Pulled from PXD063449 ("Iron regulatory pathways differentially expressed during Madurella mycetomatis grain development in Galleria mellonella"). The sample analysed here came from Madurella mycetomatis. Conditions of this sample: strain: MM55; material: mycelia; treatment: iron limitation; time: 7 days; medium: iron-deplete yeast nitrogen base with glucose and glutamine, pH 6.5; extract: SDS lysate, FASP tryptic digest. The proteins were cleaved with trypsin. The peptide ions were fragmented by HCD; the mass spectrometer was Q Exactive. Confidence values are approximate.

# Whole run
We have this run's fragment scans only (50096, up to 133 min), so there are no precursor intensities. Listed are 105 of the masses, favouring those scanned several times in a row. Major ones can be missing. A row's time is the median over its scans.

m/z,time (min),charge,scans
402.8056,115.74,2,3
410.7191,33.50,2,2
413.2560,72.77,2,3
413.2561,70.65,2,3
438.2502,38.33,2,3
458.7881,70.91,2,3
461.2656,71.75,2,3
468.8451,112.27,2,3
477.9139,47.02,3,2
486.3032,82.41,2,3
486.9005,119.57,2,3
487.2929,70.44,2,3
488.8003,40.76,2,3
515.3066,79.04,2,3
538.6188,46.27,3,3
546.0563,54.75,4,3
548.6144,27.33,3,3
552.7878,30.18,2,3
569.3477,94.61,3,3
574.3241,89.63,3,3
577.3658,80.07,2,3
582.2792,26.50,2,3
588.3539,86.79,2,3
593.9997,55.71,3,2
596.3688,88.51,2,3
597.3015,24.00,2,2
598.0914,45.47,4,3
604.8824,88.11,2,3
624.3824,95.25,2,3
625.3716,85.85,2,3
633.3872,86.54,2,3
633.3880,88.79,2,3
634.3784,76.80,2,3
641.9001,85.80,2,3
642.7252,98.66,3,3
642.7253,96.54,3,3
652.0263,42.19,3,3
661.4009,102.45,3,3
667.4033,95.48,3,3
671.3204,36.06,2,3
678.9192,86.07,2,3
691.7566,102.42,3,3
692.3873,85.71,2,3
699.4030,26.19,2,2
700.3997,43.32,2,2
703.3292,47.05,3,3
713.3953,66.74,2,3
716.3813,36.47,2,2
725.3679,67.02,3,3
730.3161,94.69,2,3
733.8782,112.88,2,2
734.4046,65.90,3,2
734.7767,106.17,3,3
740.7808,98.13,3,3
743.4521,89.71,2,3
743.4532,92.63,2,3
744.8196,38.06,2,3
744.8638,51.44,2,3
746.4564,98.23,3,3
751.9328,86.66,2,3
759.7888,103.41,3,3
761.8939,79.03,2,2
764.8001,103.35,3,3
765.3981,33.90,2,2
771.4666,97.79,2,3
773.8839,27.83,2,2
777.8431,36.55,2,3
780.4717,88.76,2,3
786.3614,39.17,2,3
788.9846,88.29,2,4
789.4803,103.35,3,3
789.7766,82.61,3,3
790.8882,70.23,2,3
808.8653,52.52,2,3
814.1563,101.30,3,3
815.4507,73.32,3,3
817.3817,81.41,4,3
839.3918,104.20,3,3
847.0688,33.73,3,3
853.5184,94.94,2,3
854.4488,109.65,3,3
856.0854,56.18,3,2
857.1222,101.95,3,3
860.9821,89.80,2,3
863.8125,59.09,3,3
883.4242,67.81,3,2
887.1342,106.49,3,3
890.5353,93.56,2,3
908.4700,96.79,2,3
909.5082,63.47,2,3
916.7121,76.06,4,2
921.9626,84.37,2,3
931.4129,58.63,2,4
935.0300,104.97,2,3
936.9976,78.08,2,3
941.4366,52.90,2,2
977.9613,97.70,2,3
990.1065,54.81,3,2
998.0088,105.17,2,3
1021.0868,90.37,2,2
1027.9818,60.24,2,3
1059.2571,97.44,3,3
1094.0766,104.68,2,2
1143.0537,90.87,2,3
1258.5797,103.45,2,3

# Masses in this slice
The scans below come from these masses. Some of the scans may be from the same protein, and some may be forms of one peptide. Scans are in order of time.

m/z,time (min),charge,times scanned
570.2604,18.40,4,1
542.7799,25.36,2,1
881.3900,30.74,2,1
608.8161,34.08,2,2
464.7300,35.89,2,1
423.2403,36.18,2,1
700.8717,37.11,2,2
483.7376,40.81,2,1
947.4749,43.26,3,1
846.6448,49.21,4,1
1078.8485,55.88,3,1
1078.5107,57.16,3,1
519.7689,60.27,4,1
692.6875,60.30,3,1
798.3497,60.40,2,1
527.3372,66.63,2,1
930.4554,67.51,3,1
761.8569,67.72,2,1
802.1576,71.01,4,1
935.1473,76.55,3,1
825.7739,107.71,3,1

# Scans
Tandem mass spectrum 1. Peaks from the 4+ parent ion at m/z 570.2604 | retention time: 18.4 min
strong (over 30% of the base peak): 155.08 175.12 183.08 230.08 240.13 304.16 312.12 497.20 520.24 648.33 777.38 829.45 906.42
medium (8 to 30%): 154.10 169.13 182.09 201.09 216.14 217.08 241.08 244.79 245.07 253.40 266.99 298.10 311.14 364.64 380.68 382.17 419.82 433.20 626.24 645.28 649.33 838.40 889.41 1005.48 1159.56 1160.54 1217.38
Peptide matches:
- QAEADESKEEGPVEEKSEER with an M+2 precursor - 90%
What each peak is: int(GP) = 155.08, y1 = 175.12, b2-H2O = 182.09, b2-NH3 = 183.08, int(AE) = 201.09, int(SK) = 216.14, int(ES) = 217.08, y2 = 304.16, b3-H2O = 311.14, b3-NH3 = 312.12, b4-H2O = 382.17, y3 = 433.20, b5-H2O = 497.20, y4 = 520.24, b6-H2O = 626.24, y5 = 648.33, y6 = 777.38, y7 = 906.42, y8 = 1005.48, y10 = 1159.56

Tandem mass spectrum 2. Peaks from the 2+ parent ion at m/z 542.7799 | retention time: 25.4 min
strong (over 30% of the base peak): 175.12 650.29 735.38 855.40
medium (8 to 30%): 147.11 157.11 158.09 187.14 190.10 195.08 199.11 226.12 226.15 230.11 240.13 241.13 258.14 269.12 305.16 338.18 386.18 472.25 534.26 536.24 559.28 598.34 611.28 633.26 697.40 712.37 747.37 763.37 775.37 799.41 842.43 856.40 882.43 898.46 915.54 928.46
Peptide matches:
- RESYNIFR - 99%
What each peak is: y1-H2O = 157.11, y1-NH3 = 158.09, y1 = 175.12, b2-NH3 = 269.12, y2-NH3 = 305.16, parent-NH3^2+ = 534.26, b4 = 536.24, b5-NH3 = 633.26, b5 = 650.29, y5 = 712.37, a6 = 735.38, b6 = 763.37, y6 = 799.41, y7 = 928.46

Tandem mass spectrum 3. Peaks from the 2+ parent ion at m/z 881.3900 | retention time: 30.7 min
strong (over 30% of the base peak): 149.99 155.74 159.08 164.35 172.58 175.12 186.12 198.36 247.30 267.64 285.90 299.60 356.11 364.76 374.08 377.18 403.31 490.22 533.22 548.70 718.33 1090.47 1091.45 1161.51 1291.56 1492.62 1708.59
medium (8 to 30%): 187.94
Peptide matches:
- LASAEEAENEVEGEER - 90%
What each peak is: y1 = 175.12, y4 = 490.22, y6 = 718.33, y9 = 1090.47, y10 = 1161.51

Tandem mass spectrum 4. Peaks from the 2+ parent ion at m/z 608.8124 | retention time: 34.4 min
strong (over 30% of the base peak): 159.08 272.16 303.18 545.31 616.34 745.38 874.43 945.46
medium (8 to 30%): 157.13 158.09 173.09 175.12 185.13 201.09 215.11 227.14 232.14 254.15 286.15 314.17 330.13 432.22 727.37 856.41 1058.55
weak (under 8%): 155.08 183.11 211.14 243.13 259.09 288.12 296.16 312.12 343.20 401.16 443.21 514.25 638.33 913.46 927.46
Peptide matches:
- SALAEEALEAGR - 99%
What each peak is: int(AL-CO) = 157.13, y1-NH3 = 158.09, b2 = 159.08, int(AE-CO) = 173.09, y1 = 175.12, int(AL) = 185.13, int(AE) = 201.09, y2-NH3 = 215.11, y2 = 232.14, int(LE) = 243.13, b3-H2O = 254.15, int(EE) = 259.09, b3 = 272.16, y3-NH3 = 286.15, int(LAE-H2O) = 296.16, y3 = 303.18, int(AEE-H2O) = 312.12, int(LAE) = 314.17, int(AEE) = 330.13, b4 = 343.20, y4 = 432.22, int(LAEE) = 443.21, y5 = 545.31, y6 = 616.34, y7-H2O = 727.37, y7 = 745.38, y8-H2O = 856.41, y8 = 874.43, y9-H2O = 927.46, y9 = 945.46, y10 = 1058.55

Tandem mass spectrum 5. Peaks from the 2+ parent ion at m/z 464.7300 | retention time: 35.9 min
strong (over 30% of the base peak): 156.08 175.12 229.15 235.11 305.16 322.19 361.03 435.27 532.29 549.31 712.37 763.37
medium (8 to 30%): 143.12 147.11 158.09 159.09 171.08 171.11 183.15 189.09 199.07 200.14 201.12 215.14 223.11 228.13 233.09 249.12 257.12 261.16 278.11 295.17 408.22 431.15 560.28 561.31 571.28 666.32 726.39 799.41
Against scan 2, this peptide measures about 156.10 Da lighter. The peaks in common include that scan's y1, y5 and y6.
Peptide matches:
- ESYNIFR - 99%
What each peak is: y1-NH3 = 158.09, y1 = 175.12, a2 = 189.09, b2-H2O = 199.07, int(NI-CO) = 200.14, int(NI) = 228.13, int(YN) = 278.11, y2-NH3 = 305.16, y2 = 322.19, y3 = 435.27, y4-NH3 = 532.29, y4 = 549.31, y5 = 712.37, y6 = 799.41

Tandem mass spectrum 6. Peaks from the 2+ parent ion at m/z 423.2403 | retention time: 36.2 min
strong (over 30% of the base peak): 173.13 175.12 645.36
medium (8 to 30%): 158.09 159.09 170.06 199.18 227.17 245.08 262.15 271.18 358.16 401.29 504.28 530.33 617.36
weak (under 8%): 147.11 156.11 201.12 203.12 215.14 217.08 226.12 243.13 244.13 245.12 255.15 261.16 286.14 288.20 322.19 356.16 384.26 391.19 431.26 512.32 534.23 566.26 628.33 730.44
Peptide matches:
- SIDELIR - 99%
What each peak is: y1-NH3 = 158.09, a2 = 173.13, y1 = 175.12, int(LI-CO) = 199.18, b2 = 201.12, int(EL-CO) = 215.14, int(DE-CO) = 217.08, int(LI) = 227.17, int(EL) = 243.13, int(DE) = 245.08, y2-NH3 = 271.18, y2 = 288.20, int(IDE) = 358.16, y3-NH3 = 384.26, y3 = 401.29, y4-H2O = 512.32, y4 = 530.33, y5-NH3 = 628.33, y5 = 645.36

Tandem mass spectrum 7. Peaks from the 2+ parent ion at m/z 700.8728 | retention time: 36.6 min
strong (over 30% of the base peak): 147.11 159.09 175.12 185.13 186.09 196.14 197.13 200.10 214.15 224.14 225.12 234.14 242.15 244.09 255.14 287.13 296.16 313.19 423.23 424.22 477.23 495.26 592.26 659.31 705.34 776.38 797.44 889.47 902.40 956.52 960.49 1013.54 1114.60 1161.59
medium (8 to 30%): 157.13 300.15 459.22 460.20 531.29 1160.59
Peptide matches:
- QLAQALALDQDSK - 99%
What each peak is: y1 = 147.11, int(LA-CO) = 157.13, int(LA) = 185.13, int(AQ) = 200.10, a2 = 214.15, b2-H2O = 224.14, b2-NH3 = 225.12, y2 = 234.14, b2 = 242.15, int(DQ) = 244.09, b3-NH3 = 296.16, int(ALD) = 300.15, b3 = 313.19, b4-H2O = 423.23, b4-NH3 = 424.22, y4-H2O = 459.22, y4-NH3 = 460.20, y4 = 477.23, b5-NH3 = 495.26, y5 = 592.26, y6 = 705.34, y7 = 776.38, y8 = 889.47, y9 = 960.49

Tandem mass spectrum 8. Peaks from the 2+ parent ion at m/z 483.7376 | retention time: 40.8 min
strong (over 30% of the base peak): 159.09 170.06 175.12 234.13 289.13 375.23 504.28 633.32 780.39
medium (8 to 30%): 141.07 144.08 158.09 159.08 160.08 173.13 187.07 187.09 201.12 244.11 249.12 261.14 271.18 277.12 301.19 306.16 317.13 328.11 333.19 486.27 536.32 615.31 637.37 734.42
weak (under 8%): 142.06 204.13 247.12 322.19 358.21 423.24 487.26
Peptide matches:
- WFEESLR - 99%
What each peak is: y1-NH3 = 158.09, W immonium = 159.09, int(SL-CO) = 173.13, y1 = 175.12, int(SL) = 201.12, int(FE-CO) = 249.12, y2-NH3 = 271.18, int(FE) = 277.12, a2 = 306.16, y3-NH3 = 358.21, y3 = 375.23, y4-H2O = 486.27, y4 = 504.28, y5-H2O = 615.31, y5 = 633.32, y6 = 780.39

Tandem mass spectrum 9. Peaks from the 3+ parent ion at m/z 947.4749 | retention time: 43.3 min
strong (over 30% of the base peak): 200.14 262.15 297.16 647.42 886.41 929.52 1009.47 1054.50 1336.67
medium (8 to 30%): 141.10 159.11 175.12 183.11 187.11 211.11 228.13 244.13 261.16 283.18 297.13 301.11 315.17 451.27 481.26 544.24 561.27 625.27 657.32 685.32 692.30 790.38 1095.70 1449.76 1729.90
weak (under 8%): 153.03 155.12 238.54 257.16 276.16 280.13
Peptide matches:
- NISVGASATSSVSTELPGKPAPPPSMDSR - 90%
What each peak is: int(SV-CO) = 159.11, y1 = 175.12, int(SV) = 187.11, a2 = 200.14, b2-NH3 = 211.11, b2 = 228.13, int(SVG) = 244.13, y2 = 262.15, int(PGK) = 283.18, b3-H2O = 297.16, b3 = 315.17, int(PGKPA) = 451.27, y6 = 692.30, y8 = 886.41, y10 = 1054.50, y13 = 1336.67, y14 = 1449.76

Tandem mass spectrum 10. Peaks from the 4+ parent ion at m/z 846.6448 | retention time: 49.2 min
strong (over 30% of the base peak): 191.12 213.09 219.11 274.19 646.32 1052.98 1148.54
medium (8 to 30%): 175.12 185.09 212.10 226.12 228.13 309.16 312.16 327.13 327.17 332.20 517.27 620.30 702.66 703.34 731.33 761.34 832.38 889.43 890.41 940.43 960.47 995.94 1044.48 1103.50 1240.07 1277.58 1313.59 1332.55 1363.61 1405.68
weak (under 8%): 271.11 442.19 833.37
Peptide matches:
- FALNPDVFSGQTPQTDEEKEGMAKDEQDVR with an M+2 precursor - 95%
What each peak is: y1 = 175.12, int(PD-CO) = 185.09, a2 = 191.12, int(NP) = 212.10, int(PD) = 213.09, b2 = 219.11, int(PQ) = 226.12, int(LN) = 228.13, y2 = 274.19, int(QTP-H2O) = 309.16, int(PDV) = 312.16, int(NPD) = 327.13, int(QTP) = 327.17, b3 = 332.20, int(PQTD) = 442.19, y4 = 517.27, y5 = 646.32, y12^2+ = 703.34, y6 = 761.34, y14^2+ = 832.38, y7 = 889.43, y16^2+ = 940.43, y8 = 960.47, y17-NH3^2+ = 995.94, b19-NH3^2+ = 1044.48, b19^2+ = 1052.98, y19^2+ = 1103.50, y10 = 1148.54, y11 = 1277.58, y12 = 1405.68

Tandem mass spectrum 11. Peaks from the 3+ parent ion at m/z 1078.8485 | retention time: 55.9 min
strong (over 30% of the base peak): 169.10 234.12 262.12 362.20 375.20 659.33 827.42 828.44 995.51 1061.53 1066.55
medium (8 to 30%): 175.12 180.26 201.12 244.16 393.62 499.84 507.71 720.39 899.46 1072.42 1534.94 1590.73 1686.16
Peptide matches:
- NFLFTQPSESESAQTN(+0.98)GQTVAPAPAPAESAGK with an M+1 precursor - 50%
- other - 50%
What each peak is: int(AP) = 169.10, int(TV) = 201.12, a2 = 234.12, b2 = 262.12, y4 = 362.20, b3 = 375.20, y7 = 659.33, y9 = 827.42, y11 = 995.51, y12 = 1066.55

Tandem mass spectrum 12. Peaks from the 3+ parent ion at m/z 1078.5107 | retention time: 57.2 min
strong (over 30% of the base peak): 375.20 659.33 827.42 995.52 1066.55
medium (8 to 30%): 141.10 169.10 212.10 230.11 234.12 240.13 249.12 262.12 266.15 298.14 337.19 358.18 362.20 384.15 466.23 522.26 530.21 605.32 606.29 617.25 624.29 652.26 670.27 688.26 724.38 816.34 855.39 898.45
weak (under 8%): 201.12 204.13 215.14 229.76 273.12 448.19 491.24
Peptide matches:
- NFLFTQPSESESAQTN(+0.98)GQTVAPAPAPAESAGK - 75%
- NFLFTQPSESESAQTNGQ(+0.98)TVAPAPAPAESAGK - 5%
- other - 20%
What each peak is (best match): int(AP-CO) = 141.10, int(AP) = 169.10, int(TV) = 201.12, y2 = 204.13, int(TQ-H2O) = 212.10, int(TQ) = 230.11, a2 = 234.12, int(APA) = 240.13, int(FT) = 249.12, b2 = 262.12, int(PAP) = 266.15, int(PAE) = 298.14, b3-NH3 = 358.18, y4 = 362.20, b3 = 375.20, int(PAPAE) = 466.23, y5 = 491.24, b5-H2O = 605.32, b5-NH3 = 606.29, y7 = 659.33, y9 = 827.42, y10 = 898.45, y11 = 995.52, y12 = 1066.55

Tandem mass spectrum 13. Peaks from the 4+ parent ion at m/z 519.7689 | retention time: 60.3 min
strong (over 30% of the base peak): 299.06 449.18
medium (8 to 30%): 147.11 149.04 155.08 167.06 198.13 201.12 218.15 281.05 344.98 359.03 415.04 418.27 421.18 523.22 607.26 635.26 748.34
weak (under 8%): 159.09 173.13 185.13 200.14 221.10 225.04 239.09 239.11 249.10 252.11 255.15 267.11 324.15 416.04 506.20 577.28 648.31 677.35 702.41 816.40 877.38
Peptide matches:
- EAEHWLEQLTHNAVSIAK - 60%
- other - 40%
What each peak is: y1 = 147.11, W immonium = 159.09, y2-H2O = 200.14, y2-NH3 = 201.12, y2 = 218.15, y4 = 418.27, b4-H2O = 449.18, b5-H2O = 635.26, y7 = 702.41, b6-H2O = 748.34, b7-H2O = 877.38

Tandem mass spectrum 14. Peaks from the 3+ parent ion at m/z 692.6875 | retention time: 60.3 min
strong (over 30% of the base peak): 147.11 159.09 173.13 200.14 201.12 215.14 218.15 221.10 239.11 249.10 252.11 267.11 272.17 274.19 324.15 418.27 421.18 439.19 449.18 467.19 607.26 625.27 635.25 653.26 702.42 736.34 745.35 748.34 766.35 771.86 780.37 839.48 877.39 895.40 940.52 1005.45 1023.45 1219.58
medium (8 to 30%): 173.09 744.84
Peptide matches:
- EAEHWLEQLTHNAVSIAK - 99%
What each peak is: y1 = 147.11, W immonium = 159.09, a2 = 173.09, y2-H2O = 200.14, y2-NH3 = 201.12, int(LT) = 215.14, y2 = 218.15, int(TH-H2O) = 221.10, int(TH) = 239.11, int(EH-H2O) = 249.10, int(HN) = 252.11, int(EH) = 267.11, int(HW) = 324.15, y4 = 418.27, b7-H2O^2+ = 439.19, b4-H2O = 449.18, b4 = 467.19, a5 = 625.27, b5-H2O = 635.25, b5 = 653.26, y7 = 702.42, b12-NH3^2+ = 736.34, b12^2+ = 744.84, b12^2+ M+1 = 745.35, b6-H2O = 748.34, b6 = 766.35, b13-NH3^2+ = 771.86, b13^2+ = 780.37, y8 = 839.48, b7-H2O = 877.39, b7 = 895.40, y9 = 940.52, b8-H2O = 1005.45, b8 = 1023.45, b10-H2O = 1219.58

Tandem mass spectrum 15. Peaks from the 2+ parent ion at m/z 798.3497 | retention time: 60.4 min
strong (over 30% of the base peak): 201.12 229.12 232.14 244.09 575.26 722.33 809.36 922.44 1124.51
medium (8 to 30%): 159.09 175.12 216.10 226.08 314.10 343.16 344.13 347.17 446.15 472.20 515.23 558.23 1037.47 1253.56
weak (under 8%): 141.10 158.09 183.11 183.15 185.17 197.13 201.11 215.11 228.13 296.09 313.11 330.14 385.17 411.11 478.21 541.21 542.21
Peptide matches:
- DLNESDISFPMDGR - 90%
What each peak is: y1-NH3 = 158.09, y1 = 175.12, a2 = 201.12, y2-NH3 = 215.11, int(NE-CO) = 216.10, int(NE-H2O) = 226.08, int(LN) = 228.13, b2 = 229.12, y2 = 232.14, int(NE) = 244.09, y3-NH3 = 330.14, b3 = 343.16, int(PMD) = 344.13, y3 = 347.17, int(NESD) = 446.15, b4 = 472.20, y4 = 478.21, b5-NH3 = 542.21, y5-NH3 = 558.23, y5 = 575.26, y6 = 722.33, y7 = 809.36, y8 = 922.44, y9 = 1037.47, y10 = 1124.51, y11 = 1253.56

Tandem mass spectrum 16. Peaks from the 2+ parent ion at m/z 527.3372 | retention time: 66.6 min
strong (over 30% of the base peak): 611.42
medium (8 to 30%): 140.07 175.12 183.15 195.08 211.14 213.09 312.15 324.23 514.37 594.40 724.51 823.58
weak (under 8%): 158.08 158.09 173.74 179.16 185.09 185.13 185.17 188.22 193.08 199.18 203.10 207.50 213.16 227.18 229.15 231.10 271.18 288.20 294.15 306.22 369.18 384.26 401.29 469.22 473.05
Peptide matches:
- ETVIPLLLR - 99%
What each peak is: y1-NH3 = 158.09, y1 = 175.12, int(IP-CO) = 183.15, int(VI-CO) = 185.17, int(LL-CO) = 199.18, a2 = 203.10, int(IP) = 211.14, b2-H2O = 213.09, int(VI) = 213.16, int(LL) = 227.18, b2 = 231.10, y2-NH3 = 271.18, y2 = 288.20, y5^2+ = 306.22, b3-H2O = 312.15, int(IPL) = 324.23, y3-NH3 = 384.26, y3 = 401.29, y4 = 514.37, y5-NH3 = 594.40, y5 = 611.42, y6 = 724.51, y7 = 823.58

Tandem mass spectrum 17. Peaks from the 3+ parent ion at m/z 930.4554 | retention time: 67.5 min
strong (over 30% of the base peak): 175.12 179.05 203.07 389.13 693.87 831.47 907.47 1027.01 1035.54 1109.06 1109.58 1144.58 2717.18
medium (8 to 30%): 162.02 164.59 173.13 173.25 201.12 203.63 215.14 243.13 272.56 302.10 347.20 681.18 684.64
Peptide matches:
- SDADLAFEQVTPEGLREEVQVEATR - 90%
What each peak is: int(VT-CO) = 173.13, y1 = 175.12, int(VT) = 201.12, b2 = 203.07, int(DAD) = 302.10, y3 = 347.20, b4 = 389.13, y12^2+ = 693.87, y18-NH3^2+ = 1027.01, y19^2+ = 1109.06, y20^2+ = 1144.58

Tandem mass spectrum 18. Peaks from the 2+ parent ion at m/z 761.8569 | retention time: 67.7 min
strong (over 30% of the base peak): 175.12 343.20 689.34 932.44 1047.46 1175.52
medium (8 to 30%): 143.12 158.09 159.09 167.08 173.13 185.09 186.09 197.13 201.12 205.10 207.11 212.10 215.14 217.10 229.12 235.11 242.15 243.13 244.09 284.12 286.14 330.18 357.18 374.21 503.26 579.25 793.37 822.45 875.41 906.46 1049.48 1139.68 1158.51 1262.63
Peptide matches:
- FSLQDGWWEQAR - 99%
What each peak is: y1-NH3 = 158.09, W immonium = 159.09, int(SL-CO) = 173.13, y1 = 175.12, int(SL) = 201.12, a2 = 207.11, b2-H2O = 217.10, b2 = 235.11, int(LQ) = 242.15, int(QD) = 244.09, b3-H2O = 330.18, y3 = 374.21, y4 = 503.26, y5 = 689.34, y6 = 875.41, y7 = 932.44, y8 = 1047.46, y9-NH3 = 1158.51, y9 = 1175.52

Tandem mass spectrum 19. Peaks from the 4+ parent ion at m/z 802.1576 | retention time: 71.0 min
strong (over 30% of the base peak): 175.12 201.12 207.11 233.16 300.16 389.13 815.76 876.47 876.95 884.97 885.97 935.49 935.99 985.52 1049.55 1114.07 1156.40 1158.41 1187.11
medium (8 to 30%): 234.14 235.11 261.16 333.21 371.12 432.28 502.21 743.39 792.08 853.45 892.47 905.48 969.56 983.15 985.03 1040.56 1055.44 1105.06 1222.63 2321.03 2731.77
Peptide matches:
- LFSDADLAFEQVTPEGLREEVQVEATRR - 90%
What each peak is: y1 = 175.12, a2 = 233.16, b2 = 261.16, int(ADL) = 300.16, int(SDAD) = 389.13, y15^2+ = 884.97, y16^2+ = 935.49, y16^2+ M+1 = 935.99, y17^2+ = 985.03, y17^2+ M+1 = 985.52, y19-NH3^2+ = 1105.06, y20^2+ = 1187.11, y21^2+ = 1222.63

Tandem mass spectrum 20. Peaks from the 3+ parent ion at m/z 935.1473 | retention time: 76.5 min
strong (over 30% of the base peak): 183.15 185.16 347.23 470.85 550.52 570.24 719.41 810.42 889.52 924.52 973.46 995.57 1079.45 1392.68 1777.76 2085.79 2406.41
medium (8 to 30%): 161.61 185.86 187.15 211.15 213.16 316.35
Peptide matches:
- VIYGPDHPDTITTINNYAVMLQSIK - 60%
- other - 40%
What each peak is: a2 = 185.16, b2 = 213.16, y3 = 347.23, y6 = 719.41, b15-H2O^2+ = 810.42, y8 = 889.52, b13-H2O = 1392.68

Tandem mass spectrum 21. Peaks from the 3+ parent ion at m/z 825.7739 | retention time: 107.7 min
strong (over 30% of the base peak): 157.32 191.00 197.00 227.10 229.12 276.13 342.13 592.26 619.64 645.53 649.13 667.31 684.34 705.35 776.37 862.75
Relative to scan 7, this peptide measures about 1074.57 Da heavier. Shared peaks include scan 7's y5, y6 and y7.
Peptide matches:
- QSINSATLLFQLAQALALDQDSK - 60%
- other - 40%
What each peak is: y5 = 592.26, b7-H2O = 684.34, y6 = 705.35, y7 = 776.37

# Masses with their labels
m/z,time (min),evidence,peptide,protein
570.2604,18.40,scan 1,QAEADESKEEGPVEEKSEER with an M+2 precursor,CLU1
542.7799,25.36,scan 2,RESYNIFR,CLU1
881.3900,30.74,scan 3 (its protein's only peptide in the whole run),LASAEEAENEVEGEER,Prion-inhibition and propagation HeLo domain-containing protein (A0A175VX17) (rests on one peptide)
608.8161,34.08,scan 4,SALAEEALEAGR,CLU1
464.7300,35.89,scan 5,ESYNIFR,CLU1
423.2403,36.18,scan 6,SIDELIR,CLU1
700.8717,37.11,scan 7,QLAQALALDQDSK,CLU1
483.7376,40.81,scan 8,WFEESLR,CLU1
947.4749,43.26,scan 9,NISVGASATSSVSTELPGKPAPPPSMDSR,CLU1
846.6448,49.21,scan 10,FALNPDVFSGQTPQTDEEKEGMAKDEQDVR with an M+2 precursor,CLU1
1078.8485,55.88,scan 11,NFLFTQPSESESAQTN(+0.98)GQTVAPAPAPAESAGK with an M+1 precursor (only a guess),"CLU1, if the peptide is right"
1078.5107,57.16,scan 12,NFLFTQPSESESAQTN(+0.98)GQTVAPAPAPAESAGK (uncertain),"CLU1, if the peptide is right"
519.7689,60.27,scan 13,EAEHWLEQLTHNAVSIAK (uncertain),"CLU1, if the peptide is right"
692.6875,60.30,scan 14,EAEHWLEQLTHNAVSIAK,CLU1
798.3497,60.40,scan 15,DLNESDISFPMDGR,CLU1
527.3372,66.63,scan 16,ETVIPLLLR,CLU1
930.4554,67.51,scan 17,SDADLAFEQVTPEGLREEVQVEATR,CLU1
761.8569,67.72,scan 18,FSLQDGWWEQAR,CLU1
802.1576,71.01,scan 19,LFSDADLAFEQVTPEGLREEVQVEATRR,CLU1
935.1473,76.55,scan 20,VIYGPDHPDTITTINNYAVMLQSIK (uncertain),"CLU1, if the peptide is right"
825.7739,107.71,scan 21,QSINSATLLFQLAQALALDQDSK (uncertain),"CLU1, if the peptide is right"

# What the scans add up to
- Scans 1, 2, 4, 5, 6, 7, 8, 9, 10, 14, 15, 16, 17, 18 and 19: 15 peptides of Clustered mitochondria protein homolog (CLU1, A0A175VY37). These scans cover residues 619-638, 682-711, 719-741, 832-859, 862-873, 968-979, 1119-1125, 1144-1156, 1163-1170, 1182-1199 and 1219-1254 of its 1290 residues. Scans 11, 12, 13, 20 and 21 may belong here too.